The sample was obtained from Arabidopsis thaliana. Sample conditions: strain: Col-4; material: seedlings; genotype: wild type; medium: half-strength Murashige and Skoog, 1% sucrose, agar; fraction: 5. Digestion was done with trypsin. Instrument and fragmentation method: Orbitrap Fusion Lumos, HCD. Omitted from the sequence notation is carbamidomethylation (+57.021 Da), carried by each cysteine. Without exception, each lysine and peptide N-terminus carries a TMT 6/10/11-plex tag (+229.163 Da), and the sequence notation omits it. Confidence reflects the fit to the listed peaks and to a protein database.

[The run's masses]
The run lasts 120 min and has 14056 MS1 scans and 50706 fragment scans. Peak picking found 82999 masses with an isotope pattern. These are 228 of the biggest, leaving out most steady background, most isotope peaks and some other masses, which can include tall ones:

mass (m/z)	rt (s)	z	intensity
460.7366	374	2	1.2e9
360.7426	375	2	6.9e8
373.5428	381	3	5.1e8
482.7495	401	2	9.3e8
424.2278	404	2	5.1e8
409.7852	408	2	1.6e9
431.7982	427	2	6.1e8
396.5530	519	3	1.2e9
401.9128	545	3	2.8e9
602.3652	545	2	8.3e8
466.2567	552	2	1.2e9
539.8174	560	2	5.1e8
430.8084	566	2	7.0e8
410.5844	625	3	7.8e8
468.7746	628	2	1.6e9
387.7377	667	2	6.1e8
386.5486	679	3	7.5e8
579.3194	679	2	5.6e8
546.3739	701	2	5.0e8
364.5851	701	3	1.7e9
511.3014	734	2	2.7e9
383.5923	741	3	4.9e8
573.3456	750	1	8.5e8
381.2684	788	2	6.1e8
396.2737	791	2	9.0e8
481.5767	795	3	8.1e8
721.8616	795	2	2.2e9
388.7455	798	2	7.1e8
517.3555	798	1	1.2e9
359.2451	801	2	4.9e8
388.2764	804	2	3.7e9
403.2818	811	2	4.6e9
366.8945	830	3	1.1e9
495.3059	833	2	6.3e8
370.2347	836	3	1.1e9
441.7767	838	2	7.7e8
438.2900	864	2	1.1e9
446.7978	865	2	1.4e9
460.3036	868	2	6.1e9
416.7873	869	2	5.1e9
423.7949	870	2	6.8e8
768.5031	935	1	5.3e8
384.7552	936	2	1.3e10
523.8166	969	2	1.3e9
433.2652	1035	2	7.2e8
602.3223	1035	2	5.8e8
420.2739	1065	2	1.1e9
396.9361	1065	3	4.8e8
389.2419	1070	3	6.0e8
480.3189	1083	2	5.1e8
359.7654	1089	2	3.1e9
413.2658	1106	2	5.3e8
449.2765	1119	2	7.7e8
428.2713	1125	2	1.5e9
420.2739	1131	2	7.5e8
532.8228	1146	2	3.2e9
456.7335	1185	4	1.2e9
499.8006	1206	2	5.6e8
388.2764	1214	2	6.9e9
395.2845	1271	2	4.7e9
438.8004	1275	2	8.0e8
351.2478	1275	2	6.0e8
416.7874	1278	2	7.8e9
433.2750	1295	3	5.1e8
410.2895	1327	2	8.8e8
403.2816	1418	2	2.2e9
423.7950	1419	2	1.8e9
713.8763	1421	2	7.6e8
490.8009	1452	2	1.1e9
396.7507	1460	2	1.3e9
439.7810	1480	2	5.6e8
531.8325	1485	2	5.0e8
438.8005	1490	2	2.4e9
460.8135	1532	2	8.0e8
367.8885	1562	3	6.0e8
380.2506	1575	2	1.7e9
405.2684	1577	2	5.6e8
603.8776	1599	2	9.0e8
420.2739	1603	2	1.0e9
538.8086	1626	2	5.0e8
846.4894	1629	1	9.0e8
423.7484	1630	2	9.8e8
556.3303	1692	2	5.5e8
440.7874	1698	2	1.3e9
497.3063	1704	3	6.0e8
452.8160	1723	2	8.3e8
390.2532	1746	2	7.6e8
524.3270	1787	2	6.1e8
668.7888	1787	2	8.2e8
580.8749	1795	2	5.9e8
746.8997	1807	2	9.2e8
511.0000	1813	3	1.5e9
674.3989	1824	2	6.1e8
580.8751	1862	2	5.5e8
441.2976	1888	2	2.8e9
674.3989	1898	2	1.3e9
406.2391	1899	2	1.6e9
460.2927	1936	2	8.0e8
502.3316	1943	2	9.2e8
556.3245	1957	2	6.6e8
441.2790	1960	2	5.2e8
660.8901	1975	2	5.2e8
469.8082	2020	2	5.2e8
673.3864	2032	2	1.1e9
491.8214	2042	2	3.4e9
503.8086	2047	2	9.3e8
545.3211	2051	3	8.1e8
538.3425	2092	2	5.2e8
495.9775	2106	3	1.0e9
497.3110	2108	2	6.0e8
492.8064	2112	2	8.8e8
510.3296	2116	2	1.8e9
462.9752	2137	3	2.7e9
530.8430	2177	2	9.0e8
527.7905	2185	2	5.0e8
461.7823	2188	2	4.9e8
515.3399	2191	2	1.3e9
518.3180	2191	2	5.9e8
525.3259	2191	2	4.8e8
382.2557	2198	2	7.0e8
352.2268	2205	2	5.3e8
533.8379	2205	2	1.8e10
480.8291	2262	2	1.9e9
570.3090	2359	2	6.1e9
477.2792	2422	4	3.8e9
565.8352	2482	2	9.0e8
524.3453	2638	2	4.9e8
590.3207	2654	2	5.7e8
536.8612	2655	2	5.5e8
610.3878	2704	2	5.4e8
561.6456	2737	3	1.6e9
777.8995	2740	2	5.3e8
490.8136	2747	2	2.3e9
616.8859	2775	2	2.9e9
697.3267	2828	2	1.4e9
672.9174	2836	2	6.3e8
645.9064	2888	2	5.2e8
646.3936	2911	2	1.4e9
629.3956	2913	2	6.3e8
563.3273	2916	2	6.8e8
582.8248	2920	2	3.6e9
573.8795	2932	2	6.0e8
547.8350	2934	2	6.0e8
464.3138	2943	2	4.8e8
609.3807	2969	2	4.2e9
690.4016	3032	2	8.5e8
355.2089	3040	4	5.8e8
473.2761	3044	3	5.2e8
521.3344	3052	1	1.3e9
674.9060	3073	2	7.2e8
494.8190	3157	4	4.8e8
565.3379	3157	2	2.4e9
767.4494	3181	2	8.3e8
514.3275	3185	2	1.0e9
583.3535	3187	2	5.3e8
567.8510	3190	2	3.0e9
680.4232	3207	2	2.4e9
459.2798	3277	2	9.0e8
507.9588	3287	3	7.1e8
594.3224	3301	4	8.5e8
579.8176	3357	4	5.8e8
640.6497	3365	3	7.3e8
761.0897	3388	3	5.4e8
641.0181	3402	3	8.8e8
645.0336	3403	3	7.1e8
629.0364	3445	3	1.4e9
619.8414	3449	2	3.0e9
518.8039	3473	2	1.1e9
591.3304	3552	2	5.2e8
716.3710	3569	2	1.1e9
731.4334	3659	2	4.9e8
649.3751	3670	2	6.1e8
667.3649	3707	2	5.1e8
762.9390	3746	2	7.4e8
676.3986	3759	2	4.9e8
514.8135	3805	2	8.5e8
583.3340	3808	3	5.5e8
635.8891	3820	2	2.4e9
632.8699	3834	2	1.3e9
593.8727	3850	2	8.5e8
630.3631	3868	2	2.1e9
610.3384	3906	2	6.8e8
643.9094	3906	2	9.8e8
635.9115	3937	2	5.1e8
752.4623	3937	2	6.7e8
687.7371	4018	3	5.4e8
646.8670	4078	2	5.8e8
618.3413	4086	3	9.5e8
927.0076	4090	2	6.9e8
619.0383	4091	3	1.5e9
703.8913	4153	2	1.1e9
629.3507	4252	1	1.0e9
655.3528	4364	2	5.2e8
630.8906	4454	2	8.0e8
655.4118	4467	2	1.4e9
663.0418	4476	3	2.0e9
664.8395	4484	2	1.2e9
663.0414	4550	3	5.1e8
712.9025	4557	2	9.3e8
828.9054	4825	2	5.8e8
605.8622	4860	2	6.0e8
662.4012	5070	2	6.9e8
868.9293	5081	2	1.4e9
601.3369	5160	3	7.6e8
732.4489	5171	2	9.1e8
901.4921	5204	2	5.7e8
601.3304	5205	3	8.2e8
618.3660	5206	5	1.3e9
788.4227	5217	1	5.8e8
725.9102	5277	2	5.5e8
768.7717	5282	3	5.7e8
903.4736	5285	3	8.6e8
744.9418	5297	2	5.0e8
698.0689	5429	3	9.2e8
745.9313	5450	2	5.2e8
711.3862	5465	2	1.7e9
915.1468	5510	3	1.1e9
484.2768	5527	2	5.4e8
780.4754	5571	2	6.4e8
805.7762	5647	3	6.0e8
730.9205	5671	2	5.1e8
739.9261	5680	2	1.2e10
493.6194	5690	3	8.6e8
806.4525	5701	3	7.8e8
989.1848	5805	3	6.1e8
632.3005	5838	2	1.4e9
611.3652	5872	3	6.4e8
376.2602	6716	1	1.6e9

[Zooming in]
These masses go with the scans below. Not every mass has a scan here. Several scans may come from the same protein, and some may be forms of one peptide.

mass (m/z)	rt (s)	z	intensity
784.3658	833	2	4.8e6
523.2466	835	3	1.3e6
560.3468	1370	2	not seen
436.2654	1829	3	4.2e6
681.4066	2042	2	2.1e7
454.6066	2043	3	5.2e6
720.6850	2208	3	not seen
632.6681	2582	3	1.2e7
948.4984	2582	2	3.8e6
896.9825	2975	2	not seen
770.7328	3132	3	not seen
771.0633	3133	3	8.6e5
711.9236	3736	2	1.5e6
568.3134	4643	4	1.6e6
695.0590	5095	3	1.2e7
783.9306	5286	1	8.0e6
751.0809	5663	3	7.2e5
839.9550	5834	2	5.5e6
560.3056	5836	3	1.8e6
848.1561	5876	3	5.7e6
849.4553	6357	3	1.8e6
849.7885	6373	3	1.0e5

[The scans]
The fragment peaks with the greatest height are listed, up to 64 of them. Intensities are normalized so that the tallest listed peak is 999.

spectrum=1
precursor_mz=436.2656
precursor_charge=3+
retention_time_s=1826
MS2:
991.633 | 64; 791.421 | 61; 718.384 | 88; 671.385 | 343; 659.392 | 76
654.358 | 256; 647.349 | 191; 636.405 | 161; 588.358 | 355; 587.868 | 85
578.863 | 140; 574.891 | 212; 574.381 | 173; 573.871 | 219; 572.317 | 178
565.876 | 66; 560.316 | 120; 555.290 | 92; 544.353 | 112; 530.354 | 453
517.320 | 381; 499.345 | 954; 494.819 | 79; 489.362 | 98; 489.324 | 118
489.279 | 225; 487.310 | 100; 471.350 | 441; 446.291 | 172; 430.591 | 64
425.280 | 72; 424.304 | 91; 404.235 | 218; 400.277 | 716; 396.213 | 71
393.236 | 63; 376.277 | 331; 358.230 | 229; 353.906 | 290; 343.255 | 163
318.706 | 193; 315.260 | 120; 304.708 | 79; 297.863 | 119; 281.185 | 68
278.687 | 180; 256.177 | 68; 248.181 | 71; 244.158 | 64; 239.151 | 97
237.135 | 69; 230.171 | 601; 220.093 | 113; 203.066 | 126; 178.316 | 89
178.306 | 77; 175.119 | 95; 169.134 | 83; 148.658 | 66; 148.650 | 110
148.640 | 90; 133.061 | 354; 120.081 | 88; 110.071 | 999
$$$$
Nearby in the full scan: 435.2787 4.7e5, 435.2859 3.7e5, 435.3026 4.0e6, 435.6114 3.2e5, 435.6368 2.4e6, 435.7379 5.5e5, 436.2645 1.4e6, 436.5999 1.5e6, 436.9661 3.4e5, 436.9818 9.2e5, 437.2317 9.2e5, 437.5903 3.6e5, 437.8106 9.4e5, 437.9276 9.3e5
Fragment annotation:
y(1) +N 133.061
y(2) +S 220.093
y(5) +RPV 572.317
y(6) +V 671.385
b(1) +I 343.255
b(2) +G 400.277
b(3) +V 499.345
b(4) +H 636.405
b(4)++ 318.706
b(6)++ +VR 446.291
b(7)++ +P 494.819
b(8)++ +V 544.353
b(9)++ +S 587.868
y(2)-NH3 203.066
y(5)-NH3 555.290
y(6)-NH3 654.358
y(7)-NH3 791.421
y(7)-NH3++ 396.213
b(9)-H2O++ 578.863
a(1) 315.260
a(3) 471.350
prec-NH3+++ 430.591
VH internal 237.135
VR internal 256.177
HVR internal 393.236
imm(H) 110.071
tag ion 230.171
Hits:
#1 IGVHVRPVSN | 99%

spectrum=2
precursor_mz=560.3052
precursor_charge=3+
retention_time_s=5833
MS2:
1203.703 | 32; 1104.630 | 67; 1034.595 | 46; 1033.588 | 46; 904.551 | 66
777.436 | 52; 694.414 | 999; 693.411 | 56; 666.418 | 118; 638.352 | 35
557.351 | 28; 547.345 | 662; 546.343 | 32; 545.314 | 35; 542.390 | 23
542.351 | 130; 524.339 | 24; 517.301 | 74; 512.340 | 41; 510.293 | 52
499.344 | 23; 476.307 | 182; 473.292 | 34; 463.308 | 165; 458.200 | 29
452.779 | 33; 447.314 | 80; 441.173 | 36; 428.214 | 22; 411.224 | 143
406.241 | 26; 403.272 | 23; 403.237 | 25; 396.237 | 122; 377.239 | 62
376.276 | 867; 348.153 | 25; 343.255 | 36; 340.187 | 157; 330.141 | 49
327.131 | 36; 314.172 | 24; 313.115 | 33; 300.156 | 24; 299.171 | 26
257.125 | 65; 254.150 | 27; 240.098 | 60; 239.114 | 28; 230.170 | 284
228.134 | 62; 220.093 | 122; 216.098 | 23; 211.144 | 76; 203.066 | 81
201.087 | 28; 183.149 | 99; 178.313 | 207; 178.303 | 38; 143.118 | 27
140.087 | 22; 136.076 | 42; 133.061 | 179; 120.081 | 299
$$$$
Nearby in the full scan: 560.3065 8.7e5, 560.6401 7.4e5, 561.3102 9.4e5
Fragment annotation:
y(1) +N 133.061
y(2) +S 220.093
y(3) +Q 348.153
b(1) +F 377.239
b(2) +V 476.307
b(3) +A 547.345
b(4) +F 694.414
b(6) +PI 904.551
b(7) +E 1033.588
b(8) +A 1104.630
b(9) +V 1203.703
y(2)-NH3 203.066
y(3)-H2O 330.141
y(4)-H2O 458.200
a(4) 666.418
PI-CO internal 183.149
EA internal 201.087
PI internal 211.144
QS internal 216.098
VQ internal 228.134
QQ internal 257.125
AVQ internal 299.171
EAV internal 300.156
IEA internal 314.172
PIE internal 340.187
PIEA internal 411.224
EAVQ internal 428.214
PIEAV internal 510.293
PIEAVQ internal 638.352
imm(F) 120.081
tag ion 230.170
b(7) isotope 1034.595
Hits:
#1 FVAFPIEAVQQSN | 99%

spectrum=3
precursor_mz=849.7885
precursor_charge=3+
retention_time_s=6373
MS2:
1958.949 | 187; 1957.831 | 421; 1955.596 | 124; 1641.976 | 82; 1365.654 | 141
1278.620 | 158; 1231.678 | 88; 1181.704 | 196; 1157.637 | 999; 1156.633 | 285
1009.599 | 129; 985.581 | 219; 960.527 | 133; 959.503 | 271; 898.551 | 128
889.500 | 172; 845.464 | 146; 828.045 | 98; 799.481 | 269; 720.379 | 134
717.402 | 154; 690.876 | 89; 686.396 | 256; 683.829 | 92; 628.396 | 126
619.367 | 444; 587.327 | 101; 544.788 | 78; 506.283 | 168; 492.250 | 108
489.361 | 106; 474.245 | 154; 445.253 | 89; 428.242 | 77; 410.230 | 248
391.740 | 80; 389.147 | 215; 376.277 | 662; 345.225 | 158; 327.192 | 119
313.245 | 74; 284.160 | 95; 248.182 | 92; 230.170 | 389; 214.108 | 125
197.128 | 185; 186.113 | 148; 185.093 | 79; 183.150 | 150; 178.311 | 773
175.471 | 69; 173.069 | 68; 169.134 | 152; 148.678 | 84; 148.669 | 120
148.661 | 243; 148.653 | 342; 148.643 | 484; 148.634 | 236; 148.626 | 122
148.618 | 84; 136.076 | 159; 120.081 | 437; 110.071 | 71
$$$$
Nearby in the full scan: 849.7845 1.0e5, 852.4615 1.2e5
Fragment annotation:
y(4) 474.245
y(5) +L 587.327
y(6) +V 686.396
y(7) +I 799.481
y(8) +V 898.551
y(9) +S 985.581
y(11) +PV 1181.704
b(2) +FE 506.283
b(3) +L 619.367
b(5) +PE 845.464
b(6) +N 959.503
b(9) +FGD 1278.620
b(10) +S 1365.654
SPV internal 284.160
imm(F) 120.081
tag ion 230.170
Hits:
#1 FELPENFGDSPVSVIVLANNR at M+1 | 99%

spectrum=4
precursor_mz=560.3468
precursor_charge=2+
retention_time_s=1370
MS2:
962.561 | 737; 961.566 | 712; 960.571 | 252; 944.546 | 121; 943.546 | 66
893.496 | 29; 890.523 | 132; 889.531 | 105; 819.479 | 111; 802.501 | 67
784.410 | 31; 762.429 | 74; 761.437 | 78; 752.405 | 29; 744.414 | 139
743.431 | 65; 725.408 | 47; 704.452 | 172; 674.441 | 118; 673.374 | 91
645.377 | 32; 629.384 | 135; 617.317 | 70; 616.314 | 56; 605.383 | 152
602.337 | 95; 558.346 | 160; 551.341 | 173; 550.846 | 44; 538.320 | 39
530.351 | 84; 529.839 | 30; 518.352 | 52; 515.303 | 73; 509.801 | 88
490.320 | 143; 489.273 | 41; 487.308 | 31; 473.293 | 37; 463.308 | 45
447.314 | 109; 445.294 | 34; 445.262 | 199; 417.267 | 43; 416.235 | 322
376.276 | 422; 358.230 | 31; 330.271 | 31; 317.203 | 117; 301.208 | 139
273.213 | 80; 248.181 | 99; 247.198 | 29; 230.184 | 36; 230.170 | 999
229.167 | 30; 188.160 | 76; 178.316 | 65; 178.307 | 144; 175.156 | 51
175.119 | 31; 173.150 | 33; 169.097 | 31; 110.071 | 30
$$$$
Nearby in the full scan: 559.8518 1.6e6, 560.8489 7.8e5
Fragment annotation:
y(1) +K 376.276
y(2) +A 447.314
y(3) +A 518.352
y(4) +S 605.383
y(5) +V 704.452
y(6) +D 819.479
b(1) +A 301.208
b(2) +D 416.235
b(3) +V 515.303
b(4) +S 602.337
b(5) +A 673.374
b(6) +A 744.414
a(1) 273.213
a(3) 487.308
a(5) 645.377
prec-H2O++ 551.341
tag ion 230.170
Hits:
#1 ADVSAAK | 90%

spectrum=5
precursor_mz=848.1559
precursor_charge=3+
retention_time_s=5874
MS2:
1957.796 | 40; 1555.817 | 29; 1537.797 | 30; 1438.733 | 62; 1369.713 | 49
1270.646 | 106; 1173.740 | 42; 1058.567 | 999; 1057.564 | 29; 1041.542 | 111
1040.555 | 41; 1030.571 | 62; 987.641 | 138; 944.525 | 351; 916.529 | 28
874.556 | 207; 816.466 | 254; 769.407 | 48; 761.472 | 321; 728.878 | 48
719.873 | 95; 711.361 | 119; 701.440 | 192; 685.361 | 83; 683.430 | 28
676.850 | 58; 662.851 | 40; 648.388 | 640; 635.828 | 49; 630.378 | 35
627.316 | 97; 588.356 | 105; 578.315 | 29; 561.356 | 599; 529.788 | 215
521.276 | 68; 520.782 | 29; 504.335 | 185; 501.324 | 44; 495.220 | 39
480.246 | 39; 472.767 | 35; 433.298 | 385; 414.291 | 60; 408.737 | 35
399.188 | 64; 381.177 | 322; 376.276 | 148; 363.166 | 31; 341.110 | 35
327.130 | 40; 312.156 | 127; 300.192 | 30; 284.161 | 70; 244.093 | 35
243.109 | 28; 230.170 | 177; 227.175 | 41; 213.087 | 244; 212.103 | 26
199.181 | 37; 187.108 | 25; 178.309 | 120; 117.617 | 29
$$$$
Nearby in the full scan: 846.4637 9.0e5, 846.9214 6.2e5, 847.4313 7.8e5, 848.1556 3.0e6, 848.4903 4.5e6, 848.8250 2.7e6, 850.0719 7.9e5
Fragment annotation:
y(1) +K 376.276
y(2) +G 433.298
y(3) +A 504.335
y(4) +G 561.356
y(5) +S 648.388
y(6) +L 761.472
y(7) +I 874.556
y(8) +I 987.641
y(10) +SV 1173.740
b(2) +AL 414.291
b(3) +S 501.324
b(4) +S 588.356
b(5) +L 701.440
b(6) +D 816.466
b(7) +Q 944.525
b(8) +N 1058.567
b(10) +PD 1270.646
b(11) +V 1369.713
b(13) +SV 1555.817
y(5)-H2O 630.378
b(5)-H2O 683.430
b(8)-H2O 1040.555
b(8)-NH3 1041.542
b(12)-H2O 1438.733
b(13)-H2O 1537.797
a(7) 916.529
a(8) 1030.571
VS internal 187.108
II-CO internal 199.181
NP internal 212.103
PD internal 213.087
II internal 227.175
QN internal 243.109
DQ internal 244.093
SVI internal 300.192
PDV internal 312.156
NPD internal 327.130
PDVS internal 399.188
tag ion 230.170
Hits:
#1 ALSSLDQNPDVSVIILSGAGK | 99%

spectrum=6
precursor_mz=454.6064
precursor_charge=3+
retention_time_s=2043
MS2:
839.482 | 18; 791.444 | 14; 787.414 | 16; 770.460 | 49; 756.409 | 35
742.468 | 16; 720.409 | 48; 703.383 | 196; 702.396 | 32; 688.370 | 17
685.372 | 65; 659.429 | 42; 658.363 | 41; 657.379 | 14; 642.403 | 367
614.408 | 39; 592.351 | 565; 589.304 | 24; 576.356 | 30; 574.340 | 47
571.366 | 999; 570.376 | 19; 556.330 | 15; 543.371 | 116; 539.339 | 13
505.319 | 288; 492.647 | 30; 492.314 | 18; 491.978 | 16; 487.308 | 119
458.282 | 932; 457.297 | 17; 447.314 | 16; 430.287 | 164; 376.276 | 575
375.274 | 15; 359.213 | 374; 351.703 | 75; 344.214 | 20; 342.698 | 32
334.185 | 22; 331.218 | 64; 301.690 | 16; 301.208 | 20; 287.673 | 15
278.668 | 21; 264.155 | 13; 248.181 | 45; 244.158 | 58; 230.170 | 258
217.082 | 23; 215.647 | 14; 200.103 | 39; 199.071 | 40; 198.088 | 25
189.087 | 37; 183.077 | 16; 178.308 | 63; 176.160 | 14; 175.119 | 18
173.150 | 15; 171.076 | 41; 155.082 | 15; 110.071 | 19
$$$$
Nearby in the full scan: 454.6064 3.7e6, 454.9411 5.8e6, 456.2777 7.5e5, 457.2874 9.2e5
Fragment annotation:
y(1) +K 376.276
y(2) +E 505.319
y(3) +S 592.351
y(4) +Q 720.409
y(5) +A 791.444
b(1) +E 359.213
b(2) +V 458.282
b(3) +L 571.366
b(4) +A 642.403
b(5) +Q 770.460
y(2)-H2O 487.308
y(2)-H2O++ 244.158
y(3)-H2O 574.340
y(3)-H2O++ 287.673
y(4)-H2O 702.396
y(4)-NH3 703.383
y(4)-H2O++ 351.703
b(6)-H2O 839.482
a(1) 331.218
a(2) 430.287
a(3) 543.371
a(4) 614.408
a(5) 742.468
SE-CO internal 189.087
SE-H2O internal 199.071
AQ internal 200.103
SE internal 217.082
tag ion 230.170
Hits:
#1 EVLAQSEK | 99%

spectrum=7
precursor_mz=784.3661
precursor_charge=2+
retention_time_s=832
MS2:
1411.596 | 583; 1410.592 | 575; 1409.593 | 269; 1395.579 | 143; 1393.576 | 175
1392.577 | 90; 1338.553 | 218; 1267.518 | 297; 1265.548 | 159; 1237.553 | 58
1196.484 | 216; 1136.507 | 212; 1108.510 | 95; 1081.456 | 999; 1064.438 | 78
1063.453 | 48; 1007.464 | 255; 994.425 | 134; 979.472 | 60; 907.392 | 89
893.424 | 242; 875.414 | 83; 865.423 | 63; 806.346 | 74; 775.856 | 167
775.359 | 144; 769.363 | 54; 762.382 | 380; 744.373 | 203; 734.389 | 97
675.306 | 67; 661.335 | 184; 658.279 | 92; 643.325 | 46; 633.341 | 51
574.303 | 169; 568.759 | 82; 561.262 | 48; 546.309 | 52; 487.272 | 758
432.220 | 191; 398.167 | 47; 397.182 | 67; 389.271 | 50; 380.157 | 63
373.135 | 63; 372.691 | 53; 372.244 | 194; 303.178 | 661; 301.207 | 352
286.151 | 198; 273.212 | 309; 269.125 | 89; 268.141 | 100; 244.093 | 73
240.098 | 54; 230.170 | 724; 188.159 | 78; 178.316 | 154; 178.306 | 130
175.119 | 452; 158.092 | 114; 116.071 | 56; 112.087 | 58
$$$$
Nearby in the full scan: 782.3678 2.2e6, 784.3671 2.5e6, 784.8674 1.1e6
Fragment annotation:
y(1) +R 175.119
y(2) +Q 303.178
y(3) +E 432.220
y(4) +E 561.262
y(5) +N 675.306
y(6) +M 806.346
y(7) +T 907.392
y(8) +S 994.425
y(9) +S 1081.456
y(10) +D 1196.484
y(11) +A 1267.518
b(1) +A 301.207
b(2) +A 372.244
b(3) +D 487.272
b(4) +S 574.303
b(5) +S 661.335
b(6) +T 762.382
b(7) +M 893.424
b(8) +N 1007.464
b(9) +E 1136.507
b(10) +E 1265.548
y(1)-NH3 158.092
y(2)-NH3 286.151
y(5)-NH3 658.279
y(9)-H2O 1063.453
y(9)-NH3 1064.438
b(5)-H2O 643.325
b(6)-H2O 744.373
b(7)-H2O 875.414
a(1) 273.212
a(4) 546.309
a(5) 633.341
a(6) 734.389
a(7) 865.423
a(8) 979.472
a(9) 1108.510
a(10) 1237.553
prec-H2O++ 775.359
prec-NH3++ 775.856
NE internal 244.093
NEE internal 373.135
imm(R-NH3) 112.087
tag ion 230.170
Hits:
#1 AADSSTMNEEQR | 99%

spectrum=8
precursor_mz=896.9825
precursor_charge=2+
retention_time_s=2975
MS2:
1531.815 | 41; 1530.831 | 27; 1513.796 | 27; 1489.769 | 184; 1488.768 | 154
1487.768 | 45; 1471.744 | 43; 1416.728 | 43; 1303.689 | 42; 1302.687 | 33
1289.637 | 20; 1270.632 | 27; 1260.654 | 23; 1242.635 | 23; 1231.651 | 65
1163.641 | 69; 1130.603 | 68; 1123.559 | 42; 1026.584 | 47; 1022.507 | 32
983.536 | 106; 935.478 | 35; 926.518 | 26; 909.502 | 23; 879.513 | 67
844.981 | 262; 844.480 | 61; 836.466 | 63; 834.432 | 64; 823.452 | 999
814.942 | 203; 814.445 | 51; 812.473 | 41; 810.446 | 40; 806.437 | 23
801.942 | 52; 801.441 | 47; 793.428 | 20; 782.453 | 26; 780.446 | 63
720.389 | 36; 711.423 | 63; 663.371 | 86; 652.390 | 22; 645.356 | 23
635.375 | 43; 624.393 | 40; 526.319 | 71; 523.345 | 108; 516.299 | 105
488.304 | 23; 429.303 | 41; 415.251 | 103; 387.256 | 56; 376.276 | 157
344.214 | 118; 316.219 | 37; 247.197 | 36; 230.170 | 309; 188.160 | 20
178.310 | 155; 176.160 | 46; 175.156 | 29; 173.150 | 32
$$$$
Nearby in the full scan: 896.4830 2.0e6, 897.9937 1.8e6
Fragment annotation:
y(2) +KF 523.345
y(8) 1130.603
b(1) +N 344.214
b(2) +A 415.251
b(3) +T 516.299
b(4) +F 663.371
b(5) +G 720.389
b(6) +N 834.432
b(7) +T 935.478
b(8) +S 1022.507
b(9) +T 1123.559
b(10) +F 1270.632
b(11)++ +K 814.445
y(9)-NH3 1260.654
b(4)-H2O 645.356
a(1) 316.219
a(2) 387.256
a(3) 488.304
a(4) 635.375
a(6) 806.437
a(10) 1242.635
tag ion 230.170
Hits:
#1 NATFGNTSTFKF | 99%

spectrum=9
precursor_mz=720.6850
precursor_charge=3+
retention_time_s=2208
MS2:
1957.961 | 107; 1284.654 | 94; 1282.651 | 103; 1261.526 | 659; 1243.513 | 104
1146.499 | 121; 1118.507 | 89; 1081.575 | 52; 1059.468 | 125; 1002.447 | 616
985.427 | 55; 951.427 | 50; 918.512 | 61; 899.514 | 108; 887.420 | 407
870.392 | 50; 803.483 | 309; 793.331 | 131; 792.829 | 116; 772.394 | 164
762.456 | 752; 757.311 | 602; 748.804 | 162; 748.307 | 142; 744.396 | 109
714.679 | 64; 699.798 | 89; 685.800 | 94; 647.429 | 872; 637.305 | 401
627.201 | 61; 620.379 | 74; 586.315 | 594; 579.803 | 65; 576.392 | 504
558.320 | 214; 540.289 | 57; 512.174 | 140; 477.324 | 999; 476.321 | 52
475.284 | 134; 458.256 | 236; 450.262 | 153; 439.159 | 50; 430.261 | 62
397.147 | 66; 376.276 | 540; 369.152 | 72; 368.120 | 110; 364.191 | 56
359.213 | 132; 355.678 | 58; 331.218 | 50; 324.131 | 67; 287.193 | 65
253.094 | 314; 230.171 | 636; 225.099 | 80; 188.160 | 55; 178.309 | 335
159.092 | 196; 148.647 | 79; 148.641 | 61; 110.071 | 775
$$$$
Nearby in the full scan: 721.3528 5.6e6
Fragment annotation:
y(1) +K 376.276
y(2) +T 477.324
y(3) +V 576.392
y(4) +A 647.429
y(5) +D 762.456
y(6) +H 899.514
y(6)++ 450.262
y(9)++ +GSD 579.803
b(1) +G 287.193
b(3) +GN 458.256
b(4) +Q 586.315
b(5) +W 772.394
b(6) +D 887.420
b(7) +D 1002.447
b(8) +G 1059.468
b(9) +S 1146.499
b(10) +D 1261.526
b(11)++ +H 699.798
b(12)++ +D 757.311
b(13)++ +A 792.829
b(6)-NH3 870.392
b(7)-NH3 985.427
b(10)-H2O 1243.513
b(12)-H2O++ 748.307
b(12)-NH3++ 748.804
a(3) 430.261
a(4) 558.320
a(5) 744.396
a(9) 1118.507
prec-H2O+++ 714.679
DH-CO internal 225.099
DH internal 253.094
HDA internal 324.131
DHD internal 368.120
GSDH internal 397.147
DHDA internal 439.159
imm(H) 110.071
imm(W) 159.092
tag ion 230.171
b(13)++ isotope 793.331
Hits:
#1 GGNQWDDGSDHDAVTK | 99%

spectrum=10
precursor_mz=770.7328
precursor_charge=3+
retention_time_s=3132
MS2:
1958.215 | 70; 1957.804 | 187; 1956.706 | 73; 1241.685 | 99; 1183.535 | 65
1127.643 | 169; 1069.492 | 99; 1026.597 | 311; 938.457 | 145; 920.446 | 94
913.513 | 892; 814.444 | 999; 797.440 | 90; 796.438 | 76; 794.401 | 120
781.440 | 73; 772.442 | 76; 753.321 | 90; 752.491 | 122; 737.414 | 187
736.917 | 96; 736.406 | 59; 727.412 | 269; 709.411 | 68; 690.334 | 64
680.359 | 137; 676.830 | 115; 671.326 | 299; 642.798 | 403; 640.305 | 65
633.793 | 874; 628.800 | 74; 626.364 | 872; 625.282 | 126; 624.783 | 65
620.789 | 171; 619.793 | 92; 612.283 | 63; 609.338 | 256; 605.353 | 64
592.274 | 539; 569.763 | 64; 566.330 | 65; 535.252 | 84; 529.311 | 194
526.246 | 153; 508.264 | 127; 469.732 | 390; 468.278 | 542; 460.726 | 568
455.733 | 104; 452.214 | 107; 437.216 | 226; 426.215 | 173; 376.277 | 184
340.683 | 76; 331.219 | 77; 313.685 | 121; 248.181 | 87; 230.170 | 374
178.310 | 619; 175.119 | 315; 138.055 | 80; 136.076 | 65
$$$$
Fragment annotation:
y(1) +R 175.119
y(5) 529.311
y(6) +P 626.364
y(6)++ 313.685
y(7) +T 727.412
y(8) +S 814.444
y(9) +V 913.513
y(10) +L 1026.597
y(11) +T 1127.643
y(12) +N 1241.685
b(1) +T 331.219
b(2) +H 468.278
b(4) +PD 680.359
b(4)++ 340.683
b(5) +N 794.401
b(6)++ +G 426.215
b(7) +S 938.457
b(7)++ 469.732
b(8) +M 1069.492
b(8)++ 535.252
b(9) +N 1183.535
b(9)++ 592.274
b(10)++ +T 642.798
y(6)-NH3 609.338
y(8)-H2O 796.438
b(7)-H2O 920.446
b(7)-H2O++ 460.726
b(8)-H2O++ 526.246
b(10)-H2O++ 633.793
b(11)-H2O++ 690.334
tag ion 230.170
Hits:
#1 THPDNGSMNTLVSTPPGSLR | 99%

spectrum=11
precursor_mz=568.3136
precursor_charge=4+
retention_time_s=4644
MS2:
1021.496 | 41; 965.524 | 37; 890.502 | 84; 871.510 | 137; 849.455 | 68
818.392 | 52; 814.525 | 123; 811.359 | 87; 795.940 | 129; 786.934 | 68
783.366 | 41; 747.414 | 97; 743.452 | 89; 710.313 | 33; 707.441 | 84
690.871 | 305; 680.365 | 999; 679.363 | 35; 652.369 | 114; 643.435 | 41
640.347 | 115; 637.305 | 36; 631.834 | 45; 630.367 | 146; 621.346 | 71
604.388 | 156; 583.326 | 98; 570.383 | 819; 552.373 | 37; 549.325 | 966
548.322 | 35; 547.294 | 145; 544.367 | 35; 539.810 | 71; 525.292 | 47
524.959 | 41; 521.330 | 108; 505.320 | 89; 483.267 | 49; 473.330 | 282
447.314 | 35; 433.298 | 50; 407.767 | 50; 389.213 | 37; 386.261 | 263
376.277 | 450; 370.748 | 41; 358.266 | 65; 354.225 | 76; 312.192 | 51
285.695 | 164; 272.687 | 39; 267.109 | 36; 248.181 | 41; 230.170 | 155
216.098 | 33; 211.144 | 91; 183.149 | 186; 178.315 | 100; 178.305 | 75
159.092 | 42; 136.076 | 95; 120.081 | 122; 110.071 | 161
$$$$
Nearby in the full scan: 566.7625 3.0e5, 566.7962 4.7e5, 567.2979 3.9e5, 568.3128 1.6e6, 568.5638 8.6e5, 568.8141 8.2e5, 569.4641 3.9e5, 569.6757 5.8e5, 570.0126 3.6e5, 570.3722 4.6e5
Fragment annotation:
y(1) +K 376.277
y(2) +P 473.330
y(3) +P 570.383
y(3)++ 285.695
y(4) +H 707.441
y(4)++ 354.225
y(6) +EE 965.524
y(6)++ 483.267
y(7)++ +L 539.810
y(8)++ +S 583.326
y(9)++ +N 640.347
y(10)++ +T 690.871
y(11)++ +L 747.414
y(12)++ +P 795.940
b(2) +GV 386.261
b(3) +Y 549.325
b(4) +M 680.365
b(6) +PL 890.502
y(3)-H2O 552.373
y(9)-NH3++ 631.834
y(12)-H2O++ 786.934
a(2) 358.266
a(3) 521.330
a(4) 652.369
PL-CO internal 183.149
PL internal 211.144
TN internal 216.098
EH internal 267.109
PLT internal 312.192
imm(H) 110.071
imm(Y) 136.076
tag ion 230.170
Hits:
#1 GVYMPLTNSLEEHPPK | 99%

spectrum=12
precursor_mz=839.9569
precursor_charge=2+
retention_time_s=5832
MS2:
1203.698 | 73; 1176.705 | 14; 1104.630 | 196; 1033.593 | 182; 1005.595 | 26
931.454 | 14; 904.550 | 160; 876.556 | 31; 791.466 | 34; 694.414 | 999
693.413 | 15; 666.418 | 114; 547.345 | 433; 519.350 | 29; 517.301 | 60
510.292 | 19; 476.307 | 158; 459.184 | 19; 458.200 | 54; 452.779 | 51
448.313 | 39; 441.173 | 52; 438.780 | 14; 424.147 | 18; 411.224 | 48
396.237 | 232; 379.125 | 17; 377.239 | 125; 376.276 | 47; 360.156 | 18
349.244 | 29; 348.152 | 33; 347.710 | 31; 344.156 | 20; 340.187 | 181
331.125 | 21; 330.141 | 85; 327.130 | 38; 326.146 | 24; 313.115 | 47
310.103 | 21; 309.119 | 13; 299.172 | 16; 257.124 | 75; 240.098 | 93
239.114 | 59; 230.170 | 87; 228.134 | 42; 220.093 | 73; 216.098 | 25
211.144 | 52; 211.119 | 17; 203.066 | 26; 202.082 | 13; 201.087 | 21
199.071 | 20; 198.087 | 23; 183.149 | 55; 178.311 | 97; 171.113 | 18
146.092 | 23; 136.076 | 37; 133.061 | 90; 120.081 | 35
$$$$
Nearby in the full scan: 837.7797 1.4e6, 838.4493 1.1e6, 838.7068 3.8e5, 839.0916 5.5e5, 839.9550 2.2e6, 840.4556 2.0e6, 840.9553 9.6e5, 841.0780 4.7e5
Same neutral mass as scan 2, in a different charge state and at about the same time. Recurring here: scan 2's b(4), b(6), b(7), b(8), b(9), y(1), y(2) and y(3).
Fragment annotation:
y(1) +N 133.061
y(2) +S 220.093
y(3) +Q 348.152
b(1) +F 377.239
b(2) +V 476.307
b(3) +A 547.345
b(4) +F 694.414
b(5) +P 791.466
b(6) +I 904.550
b(7) +E 1033.593
b(8) +A 1104.630
b(9) +V 1203.698
y(2)-H2O 202.082
y(2)-NH3 203.066
y(3)-H2O 330.141
y(3)-NH3 331.125
y(4)-H2O 458.200
y(4)-NH3 459.184
a(1) 349.244
a(2) 448.313
a(3) 519.350
a(4) 666.418
a(6) 876.556
a(7) 1005.595
VA internal 171.113
PI-CO internal 183.149
QS-H2O internal 198.087
EA internal 201.087
PI internal 211.144
QS internal 216.098
VQ internal 228.134
QQ internal 257.124
AVQ internal 299.172
QQS-H2O internal 326.146
PIE internal 340.187
QQS internal 344.156
PIEA internal 411.224
PIEAV internal 510.292
imm(F) 120.081
tag ion 230.170
Hits:
#1 FVAFPIEAVQQSN | 99%

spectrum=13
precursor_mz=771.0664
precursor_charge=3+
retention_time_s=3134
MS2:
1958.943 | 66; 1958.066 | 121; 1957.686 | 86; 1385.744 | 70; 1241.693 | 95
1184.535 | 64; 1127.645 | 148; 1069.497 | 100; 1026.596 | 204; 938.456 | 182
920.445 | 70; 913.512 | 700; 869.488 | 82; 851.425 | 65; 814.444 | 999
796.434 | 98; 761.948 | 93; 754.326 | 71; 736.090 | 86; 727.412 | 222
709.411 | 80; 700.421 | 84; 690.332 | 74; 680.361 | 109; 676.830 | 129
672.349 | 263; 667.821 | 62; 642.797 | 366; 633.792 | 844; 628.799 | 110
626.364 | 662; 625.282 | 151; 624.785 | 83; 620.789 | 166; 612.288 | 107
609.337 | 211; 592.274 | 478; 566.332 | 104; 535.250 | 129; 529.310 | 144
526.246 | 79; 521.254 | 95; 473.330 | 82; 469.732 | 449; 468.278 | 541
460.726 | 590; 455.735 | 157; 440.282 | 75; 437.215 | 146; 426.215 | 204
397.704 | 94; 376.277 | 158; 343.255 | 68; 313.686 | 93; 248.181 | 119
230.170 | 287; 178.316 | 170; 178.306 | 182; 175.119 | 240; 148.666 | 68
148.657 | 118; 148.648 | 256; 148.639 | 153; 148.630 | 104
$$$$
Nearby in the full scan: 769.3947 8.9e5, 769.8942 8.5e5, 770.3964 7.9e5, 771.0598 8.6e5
Fragment annotation:
y(1) +R 175.119
y(5) 529.310
y(6) +P 626.364
y(6)++ 313.686
y(7) +T 727.412
y(8) +S 814.444
y(9) +V 913.512
y(10) +L 1026.596
y(11) +T 1127.645
y(12) +N 1241.693
b(2) +TH 468.278
b(4) +PD 680.361
b(5)++ +N 397.704
b(6) +G 851.425
b(6)++ 426.215
b(7) +S 938.456
b(7)++ 469.732
b(8) +M 1069.497
b(8)++ 535.250
b(9)++ +N 592.274
b(10)++ +T 642.797
y(6)-NH3 609.337
y(8)-H2O 796.434
b(7)-H2O 920.445
b(7)-H2O++ 460.726
b(8)-H2O++ 526.246
b(10)-H2O++ 633.792
b(11)-H2O++ 690.332
a(2) 440.282
tag ion 230.170
Hits:
#1 THPDNGSMNTLVSTPPGSLR at M+1 | 99%

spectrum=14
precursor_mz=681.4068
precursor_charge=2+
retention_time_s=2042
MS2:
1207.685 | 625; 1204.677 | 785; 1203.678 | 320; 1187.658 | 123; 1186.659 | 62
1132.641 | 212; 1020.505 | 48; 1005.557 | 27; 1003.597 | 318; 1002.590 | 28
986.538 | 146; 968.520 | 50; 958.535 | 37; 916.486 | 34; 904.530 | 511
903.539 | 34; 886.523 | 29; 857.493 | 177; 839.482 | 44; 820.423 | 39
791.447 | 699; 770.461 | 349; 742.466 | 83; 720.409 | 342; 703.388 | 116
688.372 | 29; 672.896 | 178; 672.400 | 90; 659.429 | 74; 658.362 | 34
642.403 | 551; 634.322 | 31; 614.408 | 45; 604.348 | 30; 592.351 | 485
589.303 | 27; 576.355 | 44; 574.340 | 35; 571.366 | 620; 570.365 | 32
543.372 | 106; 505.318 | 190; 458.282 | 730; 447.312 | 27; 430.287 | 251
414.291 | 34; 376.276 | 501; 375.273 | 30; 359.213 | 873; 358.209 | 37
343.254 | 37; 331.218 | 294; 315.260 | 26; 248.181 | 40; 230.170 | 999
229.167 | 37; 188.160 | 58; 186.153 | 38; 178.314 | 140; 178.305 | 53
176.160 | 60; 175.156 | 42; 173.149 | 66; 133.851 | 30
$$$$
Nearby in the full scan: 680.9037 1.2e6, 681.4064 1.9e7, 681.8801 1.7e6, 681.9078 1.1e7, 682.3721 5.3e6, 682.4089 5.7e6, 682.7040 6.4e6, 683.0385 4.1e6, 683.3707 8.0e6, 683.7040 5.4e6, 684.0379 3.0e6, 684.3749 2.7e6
Same neutral mass as scan 6, at another charge and at about the same time. The peaks in common include that scan's b(3), b(4), b(5), y(1), y(2), y(3), y(4) and y(5).
Fragment annotation:
y(1) +K 376.276
y(2) +E 505.318
y(3) +S 592.351
y(4) +Q 720.409
y(5) +A 791.447
y(6) +L 904.530
y(7) +V 1003.597
b(1) +E 359.213
b(2) +V 458.282
b(3) +L 571.366
b(4) +A 642.403
b(5) +Q 770.461
b(6) +S 857.493
b(7) +E 986.538
y(3)-H2O 574.340
y(4)-NH3 703.388
y(6)-H2O 886.523
b(6)-H2O 839.482
b(7)-H2O 968.520
a(1) 331.218
a(2) 430.287
a(3) 543.372
a(4) 614.408
a(5) 742.466
a(7) 958.535
prec-H2O++ 672.400
prec-NH3++ 672.896
tag ion 230.170
Hits:
#1 EVLAQSEK | 99%

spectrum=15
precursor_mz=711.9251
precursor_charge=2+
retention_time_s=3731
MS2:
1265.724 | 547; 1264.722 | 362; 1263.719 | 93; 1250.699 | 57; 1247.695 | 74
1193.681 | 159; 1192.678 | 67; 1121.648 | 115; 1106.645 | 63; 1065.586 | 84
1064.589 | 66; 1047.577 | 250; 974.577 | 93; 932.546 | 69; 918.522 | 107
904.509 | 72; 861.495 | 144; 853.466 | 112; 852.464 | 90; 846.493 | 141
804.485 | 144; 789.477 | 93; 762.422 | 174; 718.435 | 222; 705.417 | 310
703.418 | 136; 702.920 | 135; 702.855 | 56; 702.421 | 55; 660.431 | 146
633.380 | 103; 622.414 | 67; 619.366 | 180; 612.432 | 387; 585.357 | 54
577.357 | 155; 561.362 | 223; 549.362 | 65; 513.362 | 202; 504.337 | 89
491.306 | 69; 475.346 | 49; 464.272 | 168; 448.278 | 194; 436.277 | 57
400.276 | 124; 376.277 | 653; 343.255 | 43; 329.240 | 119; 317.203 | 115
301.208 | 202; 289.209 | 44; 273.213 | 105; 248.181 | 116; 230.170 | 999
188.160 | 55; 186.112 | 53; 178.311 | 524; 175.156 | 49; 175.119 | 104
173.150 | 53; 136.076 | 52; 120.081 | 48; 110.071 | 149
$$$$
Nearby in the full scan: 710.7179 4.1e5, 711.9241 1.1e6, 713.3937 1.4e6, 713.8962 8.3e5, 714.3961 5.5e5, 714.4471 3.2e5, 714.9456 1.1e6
Fragment annotation:
y(1) +K 376.277
y(2) +D 491.306
y(3) +Q 619.366
y(4) +V 718.435
y(5) +Q 846.493
y(7) +FL 1106.645
b(1) +S 317.203
b(2) +F 464.272
b(3) +L 577.357
b(4) +Q 705.417
b(5) +V 804.485
b(6) +Q 932.546
b(7) +D 1047.577
a(1) 289.209
a(2) 436.277
a(3) 549.362
prec-H2O++ 702.920
prec-NH3++ 703.418
imm(F) 120.081
tag ion 230.170
Hits:
#1 SFLQVQDK | 99%

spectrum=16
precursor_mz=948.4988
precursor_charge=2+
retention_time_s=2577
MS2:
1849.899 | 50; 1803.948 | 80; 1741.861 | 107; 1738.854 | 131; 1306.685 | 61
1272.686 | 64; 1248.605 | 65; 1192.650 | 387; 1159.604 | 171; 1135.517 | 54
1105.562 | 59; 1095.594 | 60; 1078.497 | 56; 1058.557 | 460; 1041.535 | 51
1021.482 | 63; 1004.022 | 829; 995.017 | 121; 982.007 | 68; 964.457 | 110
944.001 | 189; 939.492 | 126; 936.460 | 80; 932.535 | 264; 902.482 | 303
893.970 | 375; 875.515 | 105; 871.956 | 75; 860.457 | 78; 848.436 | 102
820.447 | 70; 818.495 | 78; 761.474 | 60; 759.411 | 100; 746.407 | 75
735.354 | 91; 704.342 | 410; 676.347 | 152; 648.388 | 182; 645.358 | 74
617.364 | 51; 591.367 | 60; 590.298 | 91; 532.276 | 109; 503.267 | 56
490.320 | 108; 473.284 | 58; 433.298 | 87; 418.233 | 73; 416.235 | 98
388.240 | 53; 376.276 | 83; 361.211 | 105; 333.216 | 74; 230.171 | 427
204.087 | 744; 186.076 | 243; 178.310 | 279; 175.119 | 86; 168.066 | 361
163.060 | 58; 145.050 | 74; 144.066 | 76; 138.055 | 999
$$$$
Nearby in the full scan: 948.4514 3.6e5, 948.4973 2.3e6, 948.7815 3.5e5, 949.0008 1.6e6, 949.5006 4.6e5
Fragment annotation:
y(1) +K 376.276
y(2) +G 433.298
y(3) +G 490.320
y(4) +T 591.367
y(5) +G 648.388
y(6) +L 761.474
y(7) +G 818.495
y(8) +G 875.515
y(9) +G 932.535
y(10) +Y 1095.594
y(11) +P 1192.650
y(12) +N 1306.685
b(2) +GE 416.235
b(3) +S 503.267
b(4) +S 590.298
b(5) +N 704.342
b(7) +PY 964.457
b(8) +G 1021.482
b(9) +G 1078.497
b(10) +G 1135.517
b(11) +L 1248.605
a(2) 388.240
a(5) 676.347
a(7) 936.460
prec-H2O++ 939.492
tag ion 230.171
Hits:
#1 GESSNPYGGGLGTGGK | 99%

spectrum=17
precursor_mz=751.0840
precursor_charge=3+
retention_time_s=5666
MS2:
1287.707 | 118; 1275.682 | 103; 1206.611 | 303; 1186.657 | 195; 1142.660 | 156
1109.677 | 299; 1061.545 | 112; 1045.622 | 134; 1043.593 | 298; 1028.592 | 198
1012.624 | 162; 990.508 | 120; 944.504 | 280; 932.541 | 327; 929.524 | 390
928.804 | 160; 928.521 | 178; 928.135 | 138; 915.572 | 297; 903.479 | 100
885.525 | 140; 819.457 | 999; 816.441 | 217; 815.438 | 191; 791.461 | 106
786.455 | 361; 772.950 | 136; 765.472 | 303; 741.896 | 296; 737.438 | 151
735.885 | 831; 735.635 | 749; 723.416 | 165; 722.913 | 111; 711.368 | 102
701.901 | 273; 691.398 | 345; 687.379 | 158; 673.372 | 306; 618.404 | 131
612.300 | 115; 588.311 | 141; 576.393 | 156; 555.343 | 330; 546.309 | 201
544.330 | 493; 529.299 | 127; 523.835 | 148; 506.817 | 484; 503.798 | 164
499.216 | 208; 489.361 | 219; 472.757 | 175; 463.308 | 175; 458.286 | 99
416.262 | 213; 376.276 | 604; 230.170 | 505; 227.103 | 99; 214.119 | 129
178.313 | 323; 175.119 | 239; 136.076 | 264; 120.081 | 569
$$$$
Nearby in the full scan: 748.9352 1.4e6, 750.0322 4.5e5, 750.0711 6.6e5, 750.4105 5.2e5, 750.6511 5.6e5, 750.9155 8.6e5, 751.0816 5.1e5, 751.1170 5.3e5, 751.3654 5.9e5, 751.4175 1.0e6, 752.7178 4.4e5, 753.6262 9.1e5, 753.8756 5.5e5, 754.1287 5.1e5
Fragment annotation:
y(1) +K 376.276
y(2) +L 489.361
y(3) +E 618.404
y(4) +F 765.472
b(3) +QTS 546.309
b(7) 944.504
imm(F) 120.081
tag ion 230.170
Hits:
#1 QTSPPFGLEAGTAFELK | 90%

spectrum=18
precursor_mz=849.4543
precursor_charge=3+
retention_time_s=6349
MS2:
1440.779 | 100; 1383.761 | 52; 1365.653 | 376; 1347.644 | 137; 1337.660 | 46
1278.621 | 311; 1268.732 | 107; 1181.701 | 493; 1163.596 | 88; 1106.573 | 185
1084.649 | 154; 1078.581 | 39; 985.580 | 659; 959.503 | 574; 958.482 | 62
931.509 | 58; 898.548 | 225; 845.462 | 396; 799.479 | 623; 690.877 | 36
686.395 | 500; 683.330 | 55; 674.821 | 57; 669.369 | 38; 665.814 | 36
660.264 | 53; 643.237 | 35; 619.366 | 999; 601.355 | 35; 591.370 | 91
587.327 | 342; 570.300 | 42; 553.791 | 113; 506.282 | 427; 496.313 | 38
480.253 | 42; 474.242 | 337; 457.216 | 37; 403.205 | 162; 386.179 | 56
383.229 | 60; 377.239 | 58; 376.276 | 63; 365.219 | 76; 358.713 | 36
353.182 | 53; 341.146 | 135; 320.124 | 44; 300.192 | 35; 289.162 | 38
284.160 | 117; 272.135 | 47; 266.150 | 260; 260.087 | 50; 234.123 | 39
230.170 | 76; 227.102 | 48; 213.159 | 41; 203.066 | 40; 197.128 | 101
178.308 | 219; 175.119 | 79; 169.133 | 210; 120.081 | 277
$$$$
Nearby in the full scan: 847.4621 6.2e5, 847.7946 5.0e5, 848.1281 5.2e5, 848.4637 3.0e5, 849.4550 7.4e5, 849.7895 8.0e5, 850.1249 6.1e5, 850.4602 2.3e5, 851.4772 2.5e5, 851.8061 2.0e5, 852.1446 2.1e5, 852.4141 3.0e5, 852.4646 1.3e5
Fragment annotation:
y(1) +R 175.119
y(2) +N 289.162
y(3) +N 403.205
y(4) +A 474.242
y(5) +L 587.327
y(6) +V 686.395
y(7) +I 799.479
y(8) +V 898.548
y(9) +S 985.580
y(10) +V 1084.649
y(11) +P 1181.701
y(12) +S 1268.732
y(13) +D 1383.761
y(14) +G 1440.779
b(1) +F 377.239
b(2) +E 506.282
b(3) +L 619.366
b(5) +PE 845.462
b(6) +N 959.503
b(7) +F 1106.573
b(8) +G 1163.596
b(9) +D 1278.621
b(10) +S 1365.653
y(2)-NH3 272.135
y(3)-NH3 386.179
y(4)-NH3 457.216
y(5)-NH3 570.300
y(6)-NH3 669.369
b(3)-H2O 601.355
b(10)-H2O 1347.644
a(3) 591.370
a(6) 931.509
a(7) 1078.581
a(10) 1337.660
PV-CO internal 169.133
PV internal 197.128
DS internal 203.066
VI internal 213.159
PE internal 227.102
GDS internal 260.087
SPV-H2O internal 266.150
SPV internal 284.160
SVI internal 300.192
FGD internal 320.124
PEN internal 341.146
PVSV internal 383.229
PVSVI internal 496.313
PENFGD internal 660.264
imm(F) 120.081
tag ion 230.170
Hits:
#1 FELPENFGDSPVSVIVLANNR | 99%

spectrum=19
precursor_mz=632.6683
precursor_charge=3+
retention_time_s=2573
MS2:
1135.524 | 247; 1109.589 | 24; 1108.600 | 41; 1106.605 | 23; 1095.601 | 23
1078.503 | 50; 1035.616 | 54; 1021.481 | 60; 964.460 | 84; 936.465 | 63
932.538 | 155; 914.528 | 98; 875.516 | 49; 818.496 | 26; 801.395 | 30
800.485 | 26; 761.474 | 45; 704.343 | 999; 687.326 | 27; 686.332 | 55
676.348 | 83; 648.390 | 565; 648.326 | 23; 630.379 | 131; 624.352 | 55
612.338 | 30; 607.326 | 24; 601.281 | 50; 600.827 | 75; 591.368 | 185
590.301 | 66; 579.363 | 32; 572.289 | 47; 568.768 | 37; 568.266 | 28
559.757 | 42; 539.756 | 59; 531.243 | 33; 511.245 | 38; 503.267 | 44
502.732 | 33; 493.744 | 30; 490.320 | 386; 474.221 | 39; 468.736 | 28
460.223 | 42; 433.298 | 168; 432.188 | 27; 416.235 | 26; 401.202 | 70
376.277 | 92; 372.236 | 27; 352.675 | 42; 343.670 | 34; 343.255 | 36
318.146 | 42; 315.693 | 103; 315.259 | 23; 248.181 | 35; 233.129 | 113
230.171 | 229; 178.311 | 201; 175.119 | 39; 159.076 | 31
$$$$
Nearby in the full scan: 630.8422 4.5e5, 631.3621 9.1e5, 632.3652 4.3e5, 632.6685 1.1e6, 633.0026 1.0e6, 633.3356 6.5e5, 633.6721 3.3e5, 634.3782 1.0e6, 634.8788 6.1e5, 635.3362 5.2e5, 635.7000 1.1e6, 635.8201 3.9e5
The same neutral mass as scan 16, in a different charge state and at about the same time. Shared peaks include that scan's y(3), y(4), y(5), y(6), y(7), y(8), y(9) and y(10).
Fragment annotation:
y(1) +K 376.277
y(2) +G 433.298
y(3) +G 490.320
y(4) +T 591.368
y(5) +G 648.390
y(6) +L 761.474
y(7) +G 818.496
y(8) +G 875.516
y(9) +G 932.538
y(10) +Y 1095.601
b(2) +GE 416.235
b(3) +S 503.267
b(4) +S 590.301
b(5) +N 704.343
b(6) +P 801.395
b(7) +Y 964.460
b(8) +G 1021.481
b(9) +G 1078.503
b(10) +G 1135.524
y(5)-H2O 630.379
y(5)-H2O++ 315.693
y(6)-H2O++ 372.236
y(7)-H2O 800.485
y(9)-H2O 914.528
b(4)-H2O 572.289
b(5)-H2O 686.332
a(5) 676.348
a(7) 936.465
GT internal 159.076
PYG internal 318.146
NPYG internal 432.188
tag ion 230.171
Hits:
#1 GESSNPYGGGLGTGGK | 99%

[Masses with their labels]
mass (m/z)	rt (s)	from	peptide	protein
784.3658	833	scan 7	AADSSTMNEEQR	NUP1
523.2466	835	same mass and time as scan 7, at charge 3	AADSSTMNEEQR	NUP1
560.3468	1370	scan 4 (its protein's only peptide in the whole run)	ADVSAAK	Glutamate decarboxylase (A0A7G2ER20) (rests on one peptide)
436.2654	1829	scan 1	IGVHVRPVSN	PBP2
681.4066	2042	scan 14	EVLAQSEK	NUP1
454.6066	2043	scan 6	EVLAQSEK	NUP1
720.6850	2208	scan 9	GGNQWDDGSDHDAVTK	PBP2
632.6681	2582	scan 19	GESSNPYGGGLGTGGK	NUP1
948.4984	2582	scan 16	GESSNPYGGGLGTGGK	NUP1
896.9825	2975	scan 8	NATFGNTSTFKF	NUP1
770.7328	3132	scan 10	THPDNGSMNTLVSTPPGSLR	NUP1
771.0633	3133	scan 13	THPDNGSMNTLVSTPPGSLR at M+1	NUP1
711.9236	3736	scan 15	SFLQVQDK	PBP2
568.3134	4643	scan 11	GVYMPLTNSLEEHPPK	NUP1
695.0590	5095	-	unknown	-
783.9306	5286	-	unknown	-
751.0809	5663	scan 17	QTSPPFGLEAGTAFELK	PBP2
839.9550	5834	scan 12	FVAFPIEAVQQSN	NUP1
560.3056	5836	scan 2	FVAFPIEAVQQSN	NUP1
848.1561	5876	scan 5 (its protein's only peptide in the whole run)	ALSSLDQNPDVSVIILSGAGK	DCI1 (rests on one peptide)
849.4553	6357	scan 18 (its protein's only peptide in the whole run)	FELPENFGDSPVSVIVLANNR	LRX3 (rests on one peptide)
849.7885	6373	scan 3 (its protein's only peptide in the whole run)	FELPENFGDSPVSVIVLANNR at M+1	LRX3 (rests on one peptide)

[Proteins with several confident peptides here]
- Scans 1, 9, 15 and 17: 4 peptides of PYK10-binding protein 2 (PBP2, O04313). These scans cover residues 12-27, 113-120, 251-267 and 287-296 of its 296 residues.
- Scans 2, 6, 7, 8, 10, 11, 12, 13, 14, 16 and 19: 7 peptides of Nuclear pore complex protein NUP1 (NUP1, Q9CAF4). These scans cover residues 7-22, 173-184, 202-221, 495-502, 525-540, 624-636 and 858-869 of its 1309 residues.